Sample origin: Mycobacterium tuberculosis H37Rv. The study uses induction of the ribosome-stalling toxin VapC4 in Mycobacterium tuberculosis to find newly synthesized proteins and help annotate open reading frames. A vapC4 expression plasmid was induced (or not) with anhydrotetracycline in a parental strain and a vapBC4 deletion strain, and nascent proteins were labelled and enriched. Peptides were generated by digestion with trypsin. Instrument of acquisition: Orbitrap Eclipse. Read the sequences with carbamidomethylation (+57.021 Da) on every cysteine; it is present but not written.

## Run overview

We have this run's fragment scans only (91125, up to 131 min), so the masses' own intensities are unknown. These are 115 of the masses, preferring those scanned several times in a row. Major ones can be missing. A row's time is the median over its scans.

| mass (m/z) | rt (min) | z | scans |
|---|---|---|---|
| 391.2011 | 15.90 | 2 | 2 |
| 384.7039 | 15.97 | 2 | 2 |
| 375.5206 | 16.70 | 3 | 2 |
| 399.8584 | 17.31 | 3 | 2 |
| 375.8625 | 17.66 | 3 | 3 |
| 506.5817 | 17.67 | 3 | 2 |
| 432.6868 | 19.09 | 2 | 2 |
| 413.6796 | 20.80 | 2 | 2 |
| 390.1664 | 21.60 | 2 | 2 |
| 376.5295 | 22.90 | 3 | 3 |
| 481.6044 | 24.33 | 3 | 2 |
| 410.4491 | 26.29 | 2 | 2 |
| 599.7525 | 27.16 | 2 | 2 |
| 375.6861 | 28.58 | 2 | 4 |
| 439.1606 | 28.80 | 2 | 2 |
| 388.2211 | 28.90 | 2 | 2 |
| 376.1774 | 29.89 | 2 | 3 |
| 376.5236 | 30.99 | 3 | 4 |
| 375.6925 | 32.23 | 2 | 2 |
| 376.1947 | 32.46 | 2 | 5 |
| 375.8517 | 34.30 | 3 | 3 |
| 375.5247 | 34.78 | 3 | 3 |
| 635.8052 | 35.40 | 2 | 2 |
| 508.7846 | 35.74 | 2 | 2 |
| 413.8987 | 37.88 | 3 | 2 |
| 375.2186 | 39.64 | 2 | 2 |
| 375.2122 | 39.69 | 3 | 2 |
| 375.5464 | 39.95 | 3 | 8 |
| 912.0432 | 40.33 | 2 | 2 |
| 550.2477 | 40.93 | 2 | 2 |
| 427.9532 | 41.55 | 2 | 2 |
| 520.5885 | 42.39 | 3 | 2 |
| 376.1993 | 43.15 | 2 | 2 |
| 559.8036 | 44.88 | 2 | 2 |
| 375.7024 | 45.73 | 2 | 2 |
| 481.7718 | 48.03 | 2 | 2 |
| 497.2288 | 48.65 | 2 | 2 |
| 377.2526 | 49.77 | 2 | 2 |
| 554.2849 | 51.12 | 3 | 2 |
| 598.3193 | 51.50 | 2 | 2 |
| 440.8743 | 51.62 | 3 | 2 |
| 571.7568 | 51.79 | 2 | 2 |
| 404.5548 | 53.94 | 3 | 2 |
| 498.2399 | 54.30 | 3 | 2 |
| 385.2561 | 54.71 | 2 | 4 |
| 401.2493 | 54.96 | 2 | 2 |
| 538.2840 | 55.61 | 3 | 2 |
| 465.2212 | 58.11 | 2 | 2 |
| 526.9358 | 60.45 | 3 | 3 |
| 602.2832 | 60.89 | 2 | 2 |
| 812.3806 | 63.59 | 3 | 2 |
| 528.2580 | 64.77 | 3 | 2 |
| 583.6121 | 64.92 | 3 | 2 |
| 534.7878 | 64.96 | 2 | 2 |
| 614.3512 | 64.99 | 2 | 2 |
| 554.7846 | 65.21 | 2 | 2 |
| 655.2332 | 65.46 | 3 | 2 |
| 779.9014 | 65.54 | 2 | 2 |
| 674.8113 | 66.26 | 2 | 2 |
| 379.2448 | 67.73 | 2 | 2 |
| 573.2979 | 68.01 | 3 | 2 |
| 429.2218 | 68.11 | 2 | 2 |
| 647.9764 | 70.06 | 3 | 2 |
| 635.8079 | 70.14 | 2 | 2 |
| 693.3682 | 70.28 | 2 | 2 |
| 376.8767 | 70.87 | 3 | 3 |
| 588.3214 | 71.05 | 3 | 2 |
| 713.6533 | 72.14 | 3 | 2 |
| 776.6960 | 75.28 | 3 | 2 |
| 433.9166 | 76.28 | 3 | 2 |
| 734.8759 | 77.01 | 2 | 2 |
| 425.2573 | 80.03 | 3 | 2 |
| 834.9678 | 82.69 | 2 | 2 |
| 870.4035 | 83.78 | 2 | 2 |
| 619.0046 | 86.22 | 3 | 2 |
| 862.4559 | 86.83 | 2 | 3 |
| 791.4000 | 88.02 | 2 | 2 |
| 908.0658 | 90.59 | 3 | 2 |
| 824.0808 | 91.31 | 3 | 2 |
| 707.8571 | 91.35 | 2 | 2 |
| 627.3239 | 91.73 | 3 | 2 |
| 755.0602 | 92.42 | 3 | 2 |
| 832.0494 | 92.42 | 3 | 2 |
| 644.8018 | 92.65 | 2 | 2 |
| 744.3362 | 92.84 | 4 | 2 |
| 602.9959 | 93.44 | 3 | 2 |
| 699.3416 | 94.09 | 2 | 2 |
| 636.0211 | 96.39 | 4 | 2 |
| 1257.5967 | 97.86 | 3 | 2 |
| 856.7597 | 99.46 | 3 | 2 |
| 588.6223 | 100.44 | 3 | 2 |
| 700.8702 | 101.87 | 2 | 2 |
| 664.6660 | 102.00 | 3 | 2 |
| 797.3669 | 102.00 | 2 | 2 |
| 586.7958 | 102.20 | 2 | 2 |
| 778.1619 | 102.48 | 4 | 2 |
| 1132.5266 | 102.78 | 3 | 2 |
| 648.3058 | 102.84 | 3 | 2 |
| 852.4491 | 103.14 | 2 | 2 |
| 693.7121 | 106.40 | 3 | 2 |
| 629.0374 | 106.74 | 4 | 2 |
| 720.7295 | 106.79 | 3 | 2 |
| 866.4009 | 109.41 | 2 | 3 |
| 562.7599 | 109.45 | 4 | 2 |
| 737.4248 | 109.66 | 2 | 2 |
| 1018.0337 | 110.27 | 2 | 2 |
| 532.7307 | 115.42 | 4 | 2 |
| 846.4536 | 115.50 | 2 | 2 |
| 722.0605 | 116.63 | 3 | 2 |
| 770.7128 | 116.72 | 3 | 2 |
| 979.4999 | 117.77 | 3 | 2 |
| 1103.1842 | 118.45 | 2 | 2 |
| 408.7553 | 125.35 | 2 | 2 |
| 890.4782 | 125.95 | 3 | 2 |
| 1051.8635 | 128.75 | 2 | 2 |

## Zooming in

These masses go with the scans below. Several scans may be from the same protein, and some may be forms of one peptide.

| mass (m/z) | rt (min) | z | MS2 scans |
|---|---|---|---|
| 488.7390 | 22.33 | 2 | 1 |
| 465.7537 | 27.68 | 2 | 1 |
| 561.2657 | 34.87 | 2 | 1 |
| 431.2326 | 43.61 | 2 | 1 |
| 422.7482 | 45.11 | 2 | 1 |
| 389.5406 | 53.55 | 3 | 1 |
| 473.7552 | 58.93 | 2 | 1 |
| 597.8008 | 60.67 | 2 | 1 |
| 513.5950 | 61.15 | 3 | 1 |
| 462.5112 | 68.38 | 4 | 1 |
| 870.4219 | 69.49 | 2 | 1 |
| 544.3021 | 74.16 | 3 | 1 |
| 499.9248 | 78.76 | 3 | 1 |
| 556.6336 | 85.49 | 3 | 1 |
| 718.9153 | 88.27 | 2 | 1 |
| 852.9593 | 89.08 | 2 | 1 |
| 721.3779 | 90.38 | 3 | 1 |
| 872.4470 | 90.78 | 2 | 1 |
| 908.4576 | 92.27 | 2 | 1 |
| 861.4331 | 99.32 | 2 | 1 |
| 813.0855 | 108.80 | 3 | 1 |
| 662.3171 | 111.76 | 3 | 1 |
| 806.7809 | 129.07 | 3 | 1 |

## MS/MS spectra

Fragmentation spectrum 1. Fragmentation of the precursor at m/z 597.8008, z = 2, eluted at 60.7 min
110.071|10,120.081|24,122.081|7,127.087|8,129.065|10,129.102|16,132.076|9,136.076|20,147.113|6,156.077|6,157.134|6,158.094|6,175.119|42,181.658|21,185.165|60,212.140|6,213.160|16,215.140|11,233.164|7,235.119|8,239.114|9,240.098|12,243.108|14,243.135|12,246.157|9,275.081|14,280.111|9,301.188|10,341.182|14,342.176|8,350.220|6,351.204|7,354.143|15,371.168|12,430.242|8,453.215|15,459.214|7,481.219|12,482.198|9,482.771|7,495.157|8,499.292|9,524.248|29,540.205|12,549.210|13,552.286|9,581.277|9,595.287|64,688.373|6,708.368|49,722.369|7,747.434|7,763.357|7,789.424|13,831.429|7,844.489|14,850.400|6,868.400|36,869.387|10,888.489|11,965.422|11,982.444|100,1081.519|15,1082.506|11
Ions assigned: 175.119 [y1]; 453.215 [y3]; 524.248 [y4]; 595.287 [y5]; 708.368 [y6]; 868.400 [y7]; 982.444 [y8]; 1081.519 [y9]; 213.160 [b2]; 158.094 [y1-NH3]; 850.400 [y7-H2O]; 965.422 [y8-NH3]; 185.165 [a2]; 275.081 [int NC]; 136.076 [imm Y]
First choice: IVNCLAAYDR 99%

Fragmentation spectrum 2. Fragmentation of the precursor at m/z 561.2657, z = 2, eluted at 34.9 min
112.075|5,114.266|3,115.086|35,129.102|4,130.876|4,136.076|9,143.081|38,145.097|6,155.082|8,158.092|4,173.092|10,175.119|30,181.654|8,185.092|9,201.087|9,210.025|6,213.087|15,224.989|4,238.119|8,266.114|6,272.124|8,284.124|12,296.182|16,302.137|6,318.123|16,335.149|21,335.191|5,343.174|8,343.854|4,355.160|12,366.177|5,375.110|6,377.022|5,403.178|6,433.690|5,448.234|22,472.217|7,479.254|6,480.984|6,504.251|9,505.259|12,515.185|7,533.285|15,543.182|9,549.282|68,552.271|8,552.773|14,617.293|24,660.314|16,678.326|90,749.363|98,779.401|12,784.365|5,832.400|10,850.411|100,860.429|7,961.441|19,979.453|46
Ions assigned: 175.119 [y1]; 335.149 [y2]; 448.234 [y3]; 549.282 [y4]; 678.326 [y5]; 749.363 [y6]; 850.411 [y7]; 979.453 [y8]; 143.081 [b2]; 272.124 [b3]; 158.092 [y1-NH3]; 318.123 [y2-NH3]; 660.314 [y5-H2O]; 366.177 [y6-H2O++]; 832.400 [y7-H2O]; 961.441 [y8-H2O]; 355.160 [b4-H2O]; 115.086 [a2]; 145.097 [int TA-CO]; 155.082 [int TA-H2O]; 173.092 [int TA]; 201.087 [int AE]; 284.124 [int AET-H2O]; 302.137 [int AET]
First choice: AAETAETLCR 99%

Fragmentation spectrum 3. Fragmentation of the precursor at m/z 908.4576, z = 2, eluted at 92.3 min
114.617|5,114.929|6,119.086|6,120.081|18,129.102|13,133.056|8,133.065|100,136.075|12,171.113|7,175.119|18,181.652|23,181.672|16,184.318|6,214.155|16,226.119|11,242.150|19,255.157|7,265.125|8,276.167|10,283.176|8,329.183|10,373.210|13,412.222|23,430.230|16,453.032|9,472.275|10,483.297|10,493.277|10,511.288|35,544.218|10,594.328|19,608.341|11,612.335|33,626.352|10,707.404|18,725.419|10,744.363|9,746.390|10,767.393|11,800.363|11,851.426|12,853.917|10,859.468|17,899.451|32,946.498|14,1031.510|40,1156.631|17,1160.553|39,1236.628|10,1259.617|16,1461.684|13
Ions assigned: 175.119 [y1]; 746.390 [y7]; 859.468 [y8]; 430.230 [y8++]; 1031.510 [y10]; 1160.553 [y11]; 1259.617 [y12]; 1461.684 [y14]; 242.150 [b2]; 767.393 [b7-H2O]; 214.155 [a2]; 899.451 [p-H2O++]
First choice: QLLDSVEGDLTGDVAQR 99%

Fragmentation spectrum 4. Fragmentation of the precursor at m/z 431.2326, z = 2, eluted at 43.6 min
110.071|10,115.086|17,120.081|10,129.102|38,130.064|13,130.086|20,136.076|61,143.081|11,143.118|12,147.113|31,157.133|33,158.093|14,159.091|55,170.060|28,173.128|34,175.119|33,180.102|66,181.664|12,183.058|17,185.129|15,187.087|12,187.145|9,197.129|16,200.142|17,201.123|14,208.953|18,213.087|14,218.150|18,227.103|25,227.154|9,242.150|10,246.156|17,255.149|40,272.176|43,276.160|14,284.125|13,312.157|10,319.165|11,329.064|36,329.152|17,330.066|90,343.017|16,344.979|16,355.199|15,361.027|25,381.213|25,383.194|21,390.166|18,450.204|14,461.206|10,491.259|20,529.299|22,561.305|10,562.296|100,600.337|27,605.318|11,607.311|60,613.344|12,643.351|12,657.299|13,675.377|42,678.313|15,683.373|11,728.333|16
Ions assigned: 175.119 [y1]; 491.259 [y5]; 562.296 [y6]; 675.377 [y7]; 158.093 [y1-NH3]; 272.176 [a2]; 159.091 [imm W]
First choice: WLAATGSR 98%

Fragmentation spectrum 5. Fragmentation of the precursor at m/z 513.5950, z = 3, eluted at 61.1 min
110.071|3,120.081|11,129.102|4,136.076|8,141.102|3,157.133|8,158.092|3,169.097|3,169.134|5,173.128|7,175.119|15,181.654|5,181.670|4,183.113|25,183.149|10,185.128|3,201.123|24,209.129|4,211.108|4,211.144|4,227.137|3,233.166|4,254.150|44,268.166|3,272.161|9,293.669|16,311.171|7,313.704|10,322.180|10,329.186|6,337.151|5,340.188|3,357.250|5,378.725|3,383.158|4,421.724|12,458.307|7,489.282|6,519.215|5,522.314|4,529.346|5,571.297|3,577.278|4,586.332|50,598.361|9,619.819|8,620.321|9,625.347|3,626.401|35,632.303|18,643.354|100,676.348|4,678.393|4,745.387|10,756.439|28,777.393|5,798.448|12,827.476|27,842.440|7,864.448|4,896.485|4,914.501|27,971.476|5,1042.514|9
Ions assigned: 175.119 [y1]; 577.278 [y4]; 676.348 [y5]; 777.393 [y6]; 971.476 [y8]; 1042.514 [y9]; 571.297 [y10++]; 619.819 [y11++]; 158.092 [y1-NH3]; 169.097 [b2-H2O]; 110.071 [imm H]; 620.321 [y11++ isotope]
First choice: VSNPVAGHTVWTDR 90%
Probably mixed in: LSALGPGGLSR, 2+, precursor 514.30. Ions: 201.123 [b2]; 272.161 [b3]; 489.282 [y5]; 586.332 [y6]; 643.354 [y7]; 756.439 [y8]; 827.476 [y9]

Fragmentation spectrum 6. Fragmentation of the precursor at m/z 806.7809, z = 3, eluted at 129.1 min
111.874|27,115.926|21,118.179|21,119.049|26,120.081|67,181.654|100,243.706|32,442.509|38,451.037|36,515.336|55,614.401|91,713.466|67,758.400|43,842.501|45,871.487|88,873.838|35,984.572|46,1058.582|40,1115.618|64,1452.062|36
Ions assigned: 515.336 [y5]; 614.401 [y6]; 713.466 [y7]; 842.501 [y8]; 1058.582 [y10]; 1115.618 [y11]; 871.487 [b8]; 984.572 [b9]; 120.081 [imm F]
First choice: IPIAYLAELFTAGDTEVVAGVLR 90%

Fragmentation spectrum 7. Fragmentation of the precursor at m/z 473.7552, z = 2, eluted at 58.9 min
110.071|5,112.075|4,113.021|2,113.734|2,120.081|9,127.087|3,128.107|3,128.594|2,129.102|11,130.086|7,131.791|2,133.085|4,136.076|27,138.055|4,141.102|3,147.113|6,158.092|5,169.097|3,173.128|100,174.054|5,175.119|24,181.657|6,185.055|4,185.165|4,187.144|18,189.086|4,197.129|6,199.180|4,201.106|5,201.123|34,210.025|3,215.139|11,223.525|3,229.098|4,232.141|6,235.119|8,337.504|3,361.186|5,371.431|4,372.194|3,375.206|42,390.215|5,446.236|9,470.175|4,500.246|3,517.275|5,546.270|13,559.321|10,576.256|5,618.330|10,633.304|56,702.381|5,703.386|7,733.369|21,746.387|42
Ions assigned: 147.113 [y1]; 375.206 [y3]; 546.270 [y5]; 633.304 [y6]; 746.387 [y7]; 201.123 [b2]; 129.102 [y1-H2O]; 130.086 [y1-NH3]; 173.128 [a2]
First choice: SLISGNPMK 99%

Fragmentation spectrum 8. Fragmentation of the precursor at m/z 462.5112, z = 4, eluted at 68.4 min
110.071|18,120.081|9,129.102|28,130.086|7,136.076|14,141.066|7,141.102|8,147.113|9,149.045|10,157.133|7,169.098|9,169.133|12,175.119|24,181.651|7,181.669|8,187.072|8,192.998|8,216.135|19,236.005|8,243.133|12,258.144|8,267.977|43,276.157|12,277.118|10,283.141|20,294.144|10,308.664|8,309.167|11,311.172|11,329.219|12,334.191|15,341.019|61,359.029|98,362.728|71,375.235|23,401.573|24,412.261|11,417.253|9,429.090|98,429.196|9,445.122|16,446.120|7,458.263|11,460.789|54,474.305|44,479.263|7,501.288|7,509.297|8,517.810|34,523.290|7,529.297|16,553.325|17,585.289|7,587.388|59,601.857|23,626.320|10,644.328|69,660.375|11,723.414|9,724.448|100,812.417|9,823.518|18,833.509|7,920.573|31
Ions assigned: 175.119 [y1]; 375.235 [y3]; 474.305 [y4]; 587.388 [y5]; 724.448 [y6]; 362.728 [y6++]; 823.518 [y7]; 412.261 [y7++]; 920.573 [y8]; 460.789 [y8++]; 517.810 [y9++]; 553.325 [y10++]; 601.857 [y11++]; 401.573 [y11+++]; 216.135 [b2]; 329.219 [b3]; 458.263 [b4]; 529.297 [b5]; 644.328 [b6]; 812.417 [b8]; 509.297 [y9-NH3++]; 626.320 [b6-H2O]; 141.102 [int PA-CO]; 169.098 [int PA]; 187.072 [int AD]; 243.133 [int IE]; 283.141 [int PAN]; 311.172 [int NPV]; 334.191 [int PVH]; 429.196 [int IEAD]; 479.263 [int PANPV]; 110.071 [imm H]
First choice: SKIEADPANPVHLVTVR isolated at M+1 99%

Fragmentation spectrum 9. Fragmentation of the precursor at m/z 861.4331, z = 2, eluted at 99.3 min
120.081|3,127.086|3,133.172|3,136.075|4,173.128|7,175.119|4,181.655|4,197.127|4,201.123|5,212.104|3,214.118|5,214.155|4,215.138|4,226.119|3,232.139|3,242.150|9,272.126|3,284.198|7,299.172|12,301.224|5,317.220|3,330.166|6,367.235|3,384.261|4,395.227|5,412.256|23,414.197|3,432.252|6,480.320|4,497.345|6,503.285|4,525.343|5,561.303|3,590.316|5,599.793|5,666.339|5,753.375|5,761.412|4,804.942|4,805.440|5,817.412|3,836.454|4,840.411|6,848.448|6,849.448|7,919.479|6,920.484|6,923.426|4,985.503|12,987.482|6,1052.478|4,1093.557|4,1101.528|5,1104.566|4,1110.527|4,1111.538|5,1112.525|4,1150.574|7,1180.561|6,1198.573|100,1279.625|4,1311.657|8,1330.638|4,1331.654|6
Ions assigned: 317.220 [y3]; 503.285 [y5]; 836.454 [y8]; 1093.557 [y11]; 1150.574 [y12]; 1279.625 [y13]; 201.123 [b2]; 330.166 [b3]; 173.128 [a2]; 120.081 [imm F]
First choice: SIELEGDAASFVGEIGK 90%

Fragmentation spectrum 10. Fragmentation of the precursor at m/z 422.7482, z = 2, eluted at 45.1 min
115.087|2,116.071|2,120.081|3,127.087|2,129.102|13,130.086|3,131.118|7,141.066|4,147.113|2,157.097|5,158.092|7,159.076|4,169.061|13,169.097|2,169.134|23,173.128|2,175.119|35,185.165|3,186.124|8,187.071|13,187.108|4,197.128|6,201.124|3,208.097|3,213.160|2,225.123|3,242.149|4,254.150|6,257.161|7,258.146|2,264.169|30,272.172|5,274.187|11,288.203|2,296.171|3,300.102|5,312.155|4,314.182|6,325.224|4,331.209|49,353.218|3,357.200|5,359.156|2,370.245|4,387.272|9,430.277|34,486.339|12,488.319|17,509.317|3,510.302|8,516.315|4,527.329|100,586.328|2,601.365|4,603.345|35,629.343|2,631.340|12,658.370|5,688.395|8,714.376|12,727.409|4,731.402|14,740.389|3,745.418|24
Ions assigned: 175.119 [y1]; 274.187 [y2]; 387.272 [y3]; 486.339 [y4]; 601.365 [y5]; 688.395 [y6]; 745.418 [y7]; 157.097 [b2]; 359.156 [b4]; 158.092 [y1-NH3]; 257.161 [y2-NH3]; 370.245 [y3-NH3]; 727.409 [y7-H2O]; 129.102 [a2]
First choice: VGSDVLVR 99%
Probably mixed in: EGMPVGVR, 2+, precursor 422.72. Ions: 187.071 [b2]; 331.209 [y3]; 430.277 [y4]; 527.329 [y5]; 658.370 [y6]

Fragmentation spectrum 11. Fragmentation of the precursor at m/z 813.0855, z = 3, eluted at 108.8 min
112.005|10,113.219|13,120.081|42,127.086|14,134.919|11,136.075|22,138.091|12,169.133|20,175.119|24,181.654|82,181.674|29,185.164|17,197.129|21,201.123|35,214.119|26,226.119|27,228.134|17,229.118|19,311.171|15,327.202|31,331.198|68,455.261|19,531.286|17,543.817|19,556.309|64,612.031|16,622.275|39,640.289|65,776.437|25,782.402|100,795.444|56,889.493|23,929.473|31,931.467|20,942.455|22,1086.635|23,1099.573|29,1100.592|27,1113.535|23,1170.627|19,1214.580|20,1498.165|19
Ions assigned: 331.198 [y3]; 556.309 [y5]; 782.402 [y7]; 929.473 [y8]; 1099.573 [y10]; 1170.627 [y11]; 214.119 [b2]; 327.202 [b3]; 455.261 [int NLLN]; 120.081 [imm F]
First choice: VNLLNWDPNGAAAGLFPEPQPSK isolated at M+2 90%

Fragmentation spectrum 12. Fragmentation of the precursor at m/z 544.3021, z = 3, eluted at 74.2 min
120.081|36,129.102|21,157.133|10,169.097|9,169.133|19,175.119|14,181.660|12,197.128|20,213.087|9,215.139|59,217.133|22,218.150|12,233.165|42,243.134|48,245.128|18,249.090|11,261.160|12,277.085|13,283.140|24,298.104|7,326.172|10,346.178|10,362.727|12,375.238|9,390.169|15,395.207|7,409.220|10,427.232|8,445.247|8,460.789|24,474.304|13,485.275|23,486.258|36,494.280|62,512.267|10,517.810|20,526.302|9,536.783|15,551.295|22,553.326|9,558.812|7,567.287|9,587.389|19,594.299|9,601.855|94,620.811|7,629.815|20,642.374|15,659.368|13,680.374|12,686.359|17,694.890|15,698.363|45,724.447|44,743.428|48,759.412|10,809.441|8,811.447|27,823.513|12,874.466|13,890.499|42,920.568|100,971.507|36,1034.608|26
Ions assigned: 175.119 [y1]; 375.238 [y3]; 474.304 [y4]; 587.389 [y5]; 724.447 [y6]; 362.727 [y6++]; 823.513 [y7]; 920.568 [y8]; 460.789 [y8++]; 1034.608 [y9]; 517.810 [y9++]; 553.326 [y10++]; 601.855 [y11++]; 659.368 [y12++]; 694.890 [y13++]; 759.412 [y14++]; 243.134 [b2]; 215.139 [a2]; 283.140 [int PAN]
First choice: IEADPANPVHLVTVR 99%

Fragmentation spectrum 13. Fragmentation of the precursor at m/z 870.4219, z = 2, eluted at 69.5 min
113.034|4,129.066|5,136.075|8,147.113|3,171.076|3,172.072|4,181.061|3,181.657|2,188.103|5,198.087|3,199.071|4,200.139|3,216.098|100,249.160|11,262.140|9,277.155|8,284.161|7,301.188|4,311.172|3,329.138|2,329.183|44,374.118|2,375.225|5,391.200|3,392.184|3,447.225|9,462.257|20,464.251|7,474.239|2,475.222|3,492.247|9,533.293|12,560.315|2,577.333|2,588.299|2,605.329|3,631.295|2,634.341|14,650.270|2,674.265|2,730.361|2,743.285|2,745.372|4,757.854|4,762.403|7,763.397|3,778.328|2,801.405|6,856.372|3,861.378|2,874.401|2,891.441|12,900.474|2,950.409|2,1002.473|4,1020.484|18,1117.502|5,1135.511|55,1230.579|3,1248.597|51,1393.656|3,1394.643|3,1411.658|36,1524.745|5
Ions assigned: 147.113 [y1]; 262.140 [y2]; 375.225 [y3]; 462.257 [y4]; 533.293 [y5]; 634.341 [y6]; 762.403 [y7]; 891.441 [y8]; 1020.484 [y9]; 1135.511 [y10]; 1248.597 [y11]; 1411.658 [y12]; 1524.745 [y13]; 216.098 [b2]; 329.183 [b3]; 492.247 [b4]; 605.329 [b5]; 745.372 [y7-NH3]; 1002.473 [y9-H2O]; 1117.502 [y10-H2O]; 1230.579 [y11-H2O]; 1393.656 [y12-H2O]; 1394.643 [y12-NH3]; 198.087 [b2-H2O]; 199.071 [b2-NH3]; 311.172 [b3-H2O]; 474.239 [b4-H2O]; 475.222 [b4-NH3]; 588.299 [b5-NH3]; 188.103 [a2]; 301.188 [a3]; 464.251 [a4]; 577.333 [a5]; 249.160 [int IY-CO]; 277.155 [int IY]; 374.118 [int DEE]; 391.200 [int NIY]; 392.184 [int YLD]; 136.075 [imm Y]
First choice: TNIYLDEEQTASLDK 99%

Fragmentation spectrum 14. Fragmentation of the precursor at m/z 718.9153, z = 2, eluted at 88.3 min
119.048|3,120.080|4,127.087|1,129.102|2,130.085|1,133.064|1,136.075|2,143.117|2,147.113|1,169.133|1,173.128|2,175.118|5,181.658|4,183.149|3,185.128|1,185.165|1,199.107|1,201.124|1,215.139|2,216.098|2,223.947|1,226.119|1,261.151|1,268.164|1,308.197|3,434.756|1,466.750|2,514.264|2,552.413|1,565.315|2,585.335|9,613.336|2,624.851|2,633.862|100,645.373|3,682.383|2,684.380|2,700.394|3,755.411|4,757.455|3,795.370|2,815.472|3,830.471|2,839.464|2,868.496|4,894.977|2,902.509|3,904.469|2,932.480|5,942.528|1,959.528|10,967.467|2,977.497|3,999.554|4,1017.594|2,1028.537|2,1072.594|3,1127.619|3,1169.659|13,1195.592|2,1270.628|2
Ions assigned: 175.118 [y1]; 645.373 [y7]; 815.472 [y9]; 902.509 [y10]; 959.528 [y11]; 1072.594 [y12]; 1169.659 [y13]; 585.335 [y13++]; 633.862 [y14++]; 268.164 [b3]; 624.851 [y14-H2O++]; 143.117 [a2]; 185.128 [int LA]; 216.098 [int GTG]; 308.197 [int LPP]
First choice: GLPPIGSGLAAGTGIR 99%
Probably mixed in: RGSGVGVAALCGAGGQGDALILR, 3+, precursor 719.05. Ions: 684.380 [b8]; 755.411 [b9]; 757.455 [y7]; 868.496 [b10]; 999.554 [y10]; 1028.537 [b11]; 1127.619 [y12]; 1270.628 [b15]

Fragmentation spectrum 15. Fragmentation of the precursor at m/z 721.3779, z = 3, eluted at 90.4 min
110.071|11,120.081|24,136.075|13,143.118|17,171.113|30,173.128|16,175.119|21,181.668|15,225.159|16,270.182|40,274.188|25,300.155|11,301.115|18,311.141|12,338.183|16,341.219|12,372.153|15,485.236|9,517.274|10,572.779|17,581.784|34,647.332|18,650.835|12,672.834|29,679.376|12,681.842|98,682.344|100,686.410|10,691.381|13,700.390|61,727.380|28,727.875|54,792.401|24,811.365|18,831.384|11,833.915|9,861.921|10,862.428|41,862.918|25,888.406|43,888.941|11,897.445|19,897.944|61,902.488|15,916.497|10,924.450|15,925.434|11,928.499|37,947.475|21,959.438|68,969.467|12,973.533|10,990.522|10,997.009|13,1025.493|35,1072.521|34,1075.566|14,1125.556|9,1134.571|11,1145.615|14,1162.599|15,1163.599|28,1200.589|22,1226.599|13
Ions assigned: 175.119 [y1]; 647.332 [y5]; 928.499 [y8]; 1075.566 [y9]; 1162.599 [y10]; 727.380 [y13++]; 861.921 [y16++]; 897.445 [y17++]; 171.113 [b2]; 270.182 [b3]; 888.941 [y17-NH3++]; 691.381 [b8-H2O]; 143.118 [a2]; 341.219 [int AVVA]; 110.071 [imm H]; 120.081 [imm F]
First choice: VAVVAGPDPGHSFPAIALCQR 99%

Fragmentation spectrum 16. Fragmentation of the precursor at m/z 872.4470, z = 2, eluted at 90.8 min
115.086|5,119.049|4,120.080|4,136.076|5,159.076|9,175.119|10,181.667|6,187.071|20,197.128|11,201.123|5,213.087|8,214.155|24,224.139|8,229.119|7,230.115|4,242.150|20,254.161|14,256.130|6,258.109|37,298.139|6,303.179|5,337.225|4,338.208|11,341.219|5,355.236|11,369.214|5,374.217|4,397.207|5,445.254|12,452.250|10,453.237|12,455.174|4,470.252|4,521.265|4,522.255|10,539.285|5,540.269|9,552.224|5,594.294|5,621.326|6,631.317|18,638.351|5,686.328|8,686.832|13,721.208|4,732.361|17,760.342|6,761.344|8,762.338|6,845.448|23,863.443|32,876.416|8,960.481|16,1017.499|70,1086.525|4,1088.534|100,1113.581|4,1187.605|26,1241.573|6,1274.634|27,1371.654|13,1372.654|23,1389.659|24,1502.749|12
Ions assigned: 175.119 [y1]; 303.179 [y2]; 374.217 [y3]; 445.254 [y4]; 631.317 [y6]; 732.361 [y7]; 845.448 [y8]; 960.481 [y9]; 1017.499 [y10]; 1088.534 [y11]; 1187.605 [y12]; 1274.634 [y13]; 1389.659 [y14]; 1502.749 [y15]; 242.150 [b2]; 355.236 [b3]; 1113.581 [b11]; 1371.654 [y14-H2O]; 1372.654 [y14-NH3]; 686.328 [y14-H2O++]; 686.832 [y14-NH3++]; 224.139 [b2-H2O]; 337.225 [b3-H2O]; 338.208 [b3-NH3]; 452.250 [b4-H2O]; 453.237 [b4-NH3]; 539.285 [b5-H2O]; 540.269 [b5-NH3]; 638.351 [b6-H2O]; 214.155 [a2]; 863.443 [p-H2O++]; 159.076 [int TG]; 187.071 [int GE]; 201.123 [int LD-CO]; 229.119 [int LD]; 258.109 [int GEA]
First choice: QLLDSVAGDLTGEAAQR 99%

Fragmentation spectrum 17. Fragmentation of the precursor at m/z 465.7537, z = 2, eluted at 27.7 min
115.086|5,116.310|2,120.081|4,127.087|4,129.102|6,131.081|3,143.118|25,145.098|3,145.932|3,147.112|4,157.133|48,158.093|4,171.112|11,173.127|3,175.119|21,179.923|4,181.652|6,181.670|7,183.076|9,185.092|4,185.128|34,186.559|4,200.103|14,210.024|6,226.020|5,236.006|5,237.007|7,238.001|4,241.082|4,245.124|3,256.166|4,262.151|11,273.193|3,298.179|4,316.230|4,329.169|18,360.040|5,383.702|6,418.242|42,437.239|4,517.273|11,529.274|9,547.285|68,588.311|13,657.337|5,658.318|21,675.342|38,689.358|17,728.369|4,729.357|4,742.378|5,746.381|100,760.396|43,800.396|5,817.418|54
Ions assigned: 175.119 [y1]; 262.151 [y2]; 418.242 [y4]; 547.285 [y5]; 675.342 [y6]; 746.381 [y7]; 817.418 [y8]; 185.128 [b2]; 256.166 [b3]; 158.093 [y1-NH3]; 245.124 [y2-NH3]; 529.274 [y5-H2O]; 657.337 [y6-H2O]; 658.318 [y6-NH3]; 329.169 [y6-H2O++]; 728.369 [y7-H2O]; 729.357 [y7-NH3]; 800.396 [y8-NH3]; 157.133 [a2]; 200.103 [int AQ]
First choice: LAAQEGVSR 99%

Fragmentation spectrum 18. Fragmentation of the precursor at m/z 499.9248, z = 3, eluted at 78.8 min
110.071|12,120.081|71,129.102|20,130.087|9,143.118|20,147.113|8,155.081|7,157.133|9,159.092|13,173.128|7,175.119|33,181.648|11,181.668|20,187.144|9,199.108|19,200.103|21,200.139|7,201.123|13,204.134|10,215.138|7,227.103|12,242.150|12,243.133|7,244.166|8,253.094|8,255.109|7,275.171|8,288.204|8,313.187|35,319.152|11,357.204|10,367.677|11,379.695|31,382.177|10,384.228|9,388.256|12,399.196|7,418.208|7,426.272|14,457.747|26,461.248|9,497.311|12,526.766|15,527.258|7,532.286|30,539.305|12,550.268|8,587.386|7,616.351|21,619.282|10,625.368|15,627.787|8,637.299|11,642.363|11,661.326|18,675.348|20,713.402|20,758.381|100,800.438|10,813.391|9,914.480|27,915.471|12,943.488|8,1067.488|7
Ions assigned: 147.113 [y1]; 204.134 [y2]; 275.171 [y3]; 388.256 [y4]; 616.351 [y6]; 713.402 [y7]; 357.204 [y7++]; 800.438 [y8]; 915.471 [y9]; 526.766 [y10++]; 675.348 [y13++]; 129.102 [y1-H2O]; 130.087 [y1-NH3]; 242.150 [int LAG]; 637.299 [int PSLHDS]; 110.071 [imm H]; 120.081 [imm F]
First choice: FPSLHDSPPMLAGK isolated at M+1 99%

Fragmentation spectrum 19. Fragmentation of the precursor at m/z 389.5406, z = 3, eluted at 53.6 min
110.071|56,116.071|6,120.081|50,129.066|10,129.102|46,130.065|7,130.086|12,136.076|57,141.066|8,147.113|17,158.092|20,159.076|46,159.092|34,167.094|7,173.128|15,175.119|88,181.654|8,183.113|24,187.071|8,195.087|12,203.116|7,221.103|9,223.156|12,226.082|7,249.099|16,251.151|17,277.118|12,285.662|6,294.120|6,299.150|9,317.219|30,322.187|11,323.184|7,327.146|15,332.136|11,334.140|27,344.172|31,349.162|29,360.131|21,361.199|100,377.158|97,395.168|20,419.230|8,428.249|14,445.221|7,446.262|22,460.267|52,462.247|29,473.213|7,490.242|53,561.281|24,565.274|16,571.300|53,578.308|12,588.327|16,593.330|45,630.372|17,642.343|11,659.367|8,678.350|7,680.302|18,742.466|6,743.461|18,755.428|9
Ions assigned: 175.119 [y1]; 361.199 [y2]; 460.267 [y3]; 588.327 [y4]; 659.367 [y5]; 395.168 [b3]; 158.092 [y1-NH3]; 344.172 [y2-NH3]; 571.300 [y4-NH3]; 642.343 [y5-NH3]; 755.428 [y6-NH3]; 377.158 [b3-H2O]; 490.242 [b4-H2O]; 561.281 [b5-H2O]; 223.156 [int HL-CO]; 251.151 [int HL]; 322.187 [int HLA]; 110.071 [imm H]; 159.092 [imm W]
First choice: EQHLAQVWR 99%
Probably mixed in: DAFEGLK, 2+, precursor 390.20. Ions: 147.113 [y1]; 187.071 [b2]; 317.219 [y3]; 334.140 [b3]; 446.262 [y4]; 593.330 [y5]

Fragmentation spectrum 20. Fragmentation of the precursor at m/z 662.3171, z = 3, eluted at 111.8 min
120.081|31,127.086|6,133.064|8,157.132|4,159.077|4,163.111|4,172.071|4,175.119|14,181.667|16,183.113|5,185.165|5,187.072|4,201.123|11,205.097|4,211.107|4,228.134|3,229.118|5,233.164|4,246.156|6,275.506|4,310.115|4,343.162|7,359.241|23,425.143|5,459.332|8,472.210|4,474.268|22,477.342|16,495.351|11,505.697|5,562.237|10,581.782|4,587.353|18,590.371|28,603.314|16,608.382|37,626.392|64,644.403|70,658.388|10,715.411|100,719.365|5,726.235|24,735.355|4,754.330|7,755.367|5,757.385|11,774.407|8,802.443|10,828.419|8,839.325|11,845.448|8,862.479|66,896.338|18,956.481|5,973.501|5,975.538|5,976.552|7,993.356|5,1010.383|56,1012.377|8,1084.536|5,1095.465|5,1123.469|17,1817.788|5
Ions assigned: 175.119 [y1]; 359.241 [y3]; 474.268 [y4]; 587.353 [y5]; 658.388 [y6]; 715.411 [y7]; 862.479 [y8]; 310.115 [b3]; 425.143 [b4]; 726.235 [b7]; 839.325 [b8]; 896.338 [b9]; 1010.383 [b10]; 505.697 [b10++]; 1123.469 [b11]; 562.237 [b11++]; 845.448 [y8-NH3]; 993.356 [b10-NH3]; 159.077 [int GE-CO]; 172.071 [int GN]; 187.072 [int GE]; 201.123 [int DL-CO]; 205.097 [int FG]; 228.134 [int NL]; 229.118 [int DL]; 120.081 [imm F]
First choice: DGHDGEDLGNLFGALDALR 99%

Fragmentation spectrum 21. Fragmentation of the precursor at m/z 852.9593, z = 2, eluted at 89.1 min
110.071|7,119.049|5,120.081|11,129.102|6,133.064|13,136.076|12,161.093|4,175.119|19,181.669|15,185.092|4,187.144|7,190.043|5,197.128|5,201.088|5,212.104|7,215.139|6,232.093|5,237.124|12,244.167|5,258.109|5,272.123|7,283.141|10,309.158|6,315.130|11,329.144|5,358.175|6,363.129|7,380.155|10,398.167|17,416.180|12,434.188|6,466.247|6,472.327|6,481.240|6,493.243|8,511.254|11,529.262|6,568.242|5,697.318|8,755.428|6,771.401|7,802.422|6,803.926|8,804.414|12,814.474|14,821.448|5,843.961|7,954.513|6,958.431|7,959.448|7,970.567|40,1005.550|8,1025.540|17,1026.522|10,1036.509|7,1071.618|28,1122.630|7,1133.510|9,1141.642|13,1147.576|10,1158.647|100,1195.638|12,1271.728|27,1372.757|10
Ions assigned: 175.119 [y1]; 472.327 [y4]; 814.474 [y7]; 970.567 [y9]; 1071.618 [y10]; 1158.647 [y11]; 1271.728 [y12]; 1372.757 [y13]; 232.093 [b3]; 434.188 [b5]; 315.130 [b4-H2O]; 416.180 [b5-H2O]; 529.262 [b6-H2O]; 843.961 [p-H2O++]; 187.144 [int TI-CO]; 197.128 [int TI-H2O]; 215.139 [int TI]
First choice: SGSTTISTGVNEVLLAR 99%

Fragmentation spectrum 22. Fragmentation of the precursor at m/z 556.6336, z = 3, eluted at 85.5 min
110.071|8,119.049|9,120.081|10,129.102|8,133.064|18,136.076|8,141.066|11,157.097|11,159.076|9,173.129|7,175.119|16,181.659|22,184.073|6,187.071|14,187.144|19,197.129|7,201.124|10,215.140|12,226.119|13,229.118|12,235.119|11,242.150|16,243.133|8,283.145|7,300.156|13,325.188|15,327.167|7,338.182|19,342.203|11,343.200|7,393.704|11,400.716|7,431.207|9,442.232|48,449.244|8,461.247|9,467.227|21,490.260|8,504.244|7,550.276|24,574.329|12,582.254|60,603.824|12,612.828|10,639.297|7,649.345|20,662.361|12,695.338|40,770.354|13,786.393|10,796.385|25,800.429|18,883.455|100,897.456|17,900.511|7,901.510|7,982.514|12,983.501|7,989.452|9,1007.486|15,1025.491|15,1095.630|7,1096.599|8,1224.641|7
Ions assigned: 175.119 [y1]; 550.276 [y5]; 649.345 [y6]; 786.393 [y7]; 393.704 [y7++]; 883.455 [y8]; 442.232 [y8++]; 982.514 [y9]; 1224.641 [y11]; 612.828 [y11++]; 662.361 [y12++]; 157.097 [b2]; 603.824 [y11-H2O++]; 226.119 [b3-H2O]; 327.167 [b4-H2O]; 129.102 [a2]; 342.203 [int VEL]; 110.071 [imm H]; 120.081 [imm F]
First choice: VGSTVELVPHVFGGNR 99%
Probably mixed in: GELQTIGATTLDEYR, 3+, precursor 556.28. Ions: 187.071 [b2]; 300.156 [b3]; 338.182 [y2]; 467.227 [y3]; 582.254 [y4]; 695.338 [y5]; 796.385 [y6]; 1025.491 [y9]

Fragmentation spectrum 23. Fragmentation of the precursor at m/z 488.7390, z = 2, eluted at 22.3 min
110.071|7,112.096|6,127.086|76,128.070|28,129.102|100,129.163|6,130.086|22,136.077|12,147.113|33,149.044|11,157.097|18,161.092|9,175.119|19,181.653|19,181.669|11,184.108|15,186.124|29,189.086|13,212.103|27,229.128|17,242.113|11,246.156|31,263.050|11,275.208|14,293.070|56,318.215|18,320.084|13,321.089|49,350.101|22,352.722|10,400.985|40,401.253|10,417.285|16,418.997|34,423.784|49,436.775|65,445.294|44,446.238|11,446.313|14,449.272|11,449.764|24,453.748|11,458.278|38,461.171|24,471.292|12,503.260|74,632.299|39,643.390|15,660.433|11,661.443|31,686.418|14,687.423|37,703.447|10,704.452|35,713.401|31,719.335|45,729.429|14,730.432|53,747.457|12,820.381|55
Ions assigned: 175.119 [y1]; 246.156 [y2]; 446.238 [y4]; 503.260 [y5]; 632.299 [y6]; 719.335 [y7]; 820.381 [y8]; 157.097 [b2]; 229.128 [y2-NH3]; 129.102 [a2]
First choice: GVTSEGAEAR 99%

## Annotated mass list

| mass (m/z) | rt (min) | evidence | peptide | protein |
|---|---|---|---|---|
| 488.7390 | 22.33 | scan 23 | GVTSEGAEAR | Probable PhiRv1 phage protein (O06614) |
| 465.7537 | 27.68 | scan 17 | LAAQEGVSR | vapB10 |
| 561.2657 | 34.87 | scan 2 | AAETAETLCR | Probable PhiRv1 phage protein (O06614) |
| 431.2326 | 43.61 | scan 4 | WLAATGSR | Probable PhiRv1 phage protein (O06614) |
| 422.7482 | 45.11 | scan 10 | VGSDVLVR | Probable PhiRv1 phage protein (O06614) |
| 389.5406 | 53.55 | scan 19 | EQHLAQVWR | vapB10 |
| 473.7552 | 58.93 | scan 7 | SLISGNPMK | narH |
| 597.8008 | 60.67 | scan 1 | IVNCLAAYDR | coaX |
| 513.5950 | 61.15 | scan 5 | VSNPVAGHTVWTDR | Probable PhiRv1 phage protein (O06614) |
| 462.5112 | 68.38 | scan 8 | SKIEADPANPVHLVTVR isolated at M+1 | regX3 |
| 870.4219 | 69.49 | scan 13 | TNIYLDEEQTASLDK | vapB10 |
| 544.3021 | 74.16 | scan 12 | IEADPANPVHLVTVR | regX3 |
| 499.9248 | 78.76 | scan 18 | FPSLHDSPPMLAGK isolated at M+1 | Probable PhiRv1 phage protein (O06614) |
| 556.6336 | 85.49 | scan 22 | VGSTVELVPHVFGGNR | a variant or close relative of Probable PhiRv1 phage protein (O06614) |
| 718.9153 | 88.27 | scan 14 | GLPPIGSGLAAGTGIR | Possible alanine rich transferase (O33282) |
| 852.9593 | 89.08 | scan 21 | SGSTTISTGVNEVLLAR | Rv2569c |
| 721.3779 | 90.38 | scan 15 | VAVVAGPDPGHSFPAIALCQR | Possible alanine rich transferase (O33282) |
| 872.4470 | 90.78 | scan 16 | QLLDSVAGDLTGEAAQR | Probable PhiRv1 phage protein (O06614) |
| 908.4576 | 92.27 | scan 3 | QLLDSVEGDLTGDVAQR | a variant or close relative of Probable PhiRv1 phage protein (O06614) |
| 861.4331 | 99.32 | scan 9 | SIELEGDAASFVGEIGK | Probable PhiRv1 phage protein (O06614) |
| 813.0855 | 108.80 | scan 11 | VNLLNWDPNGAAAGLFPEPQPSK isolated at M+2 | narH |
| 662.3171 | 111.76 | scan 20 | DGHDGEDLGNLFGALDALR | narH |
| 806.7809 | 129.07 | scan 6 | IPIAYLAELFTAGDTEVVAGVLR | narH |

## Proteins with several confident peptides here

- Scans 2, 3, 4, 5, 9, 10, 16, 18, 22 and 23: 10 peptides of Probable PhiRv1 phage protein (Rv1576c, O06614) or of its close relatives.
- Scans 6, 7, 11 and 20: 4 peptides of Probable respiratory nitrate reductase (Beta chain) NarH (narH, O06560). These scans cover residues 127-135, 370-411 and 531-553 of its 558 residues.
- Scans 8 and 12: 2 peptides of Sensory transduction protein RegX3 (regX3, P9WGL9). These scans cover residues 203-219 of its 227 residues.
- Scans 13, 17 and 19: 3 peptides of Putative antitoxin VapB10 (vapB10, P9WLZ1). These scans cover residues 4-27 and 74-82 of its 85 residues.
- Scans 14 and 15: 2 peptides of Possible alanine rich transferase (Rv2739c, O33282). These scans cover residues 3-23 and 126-141 of its 388 residues.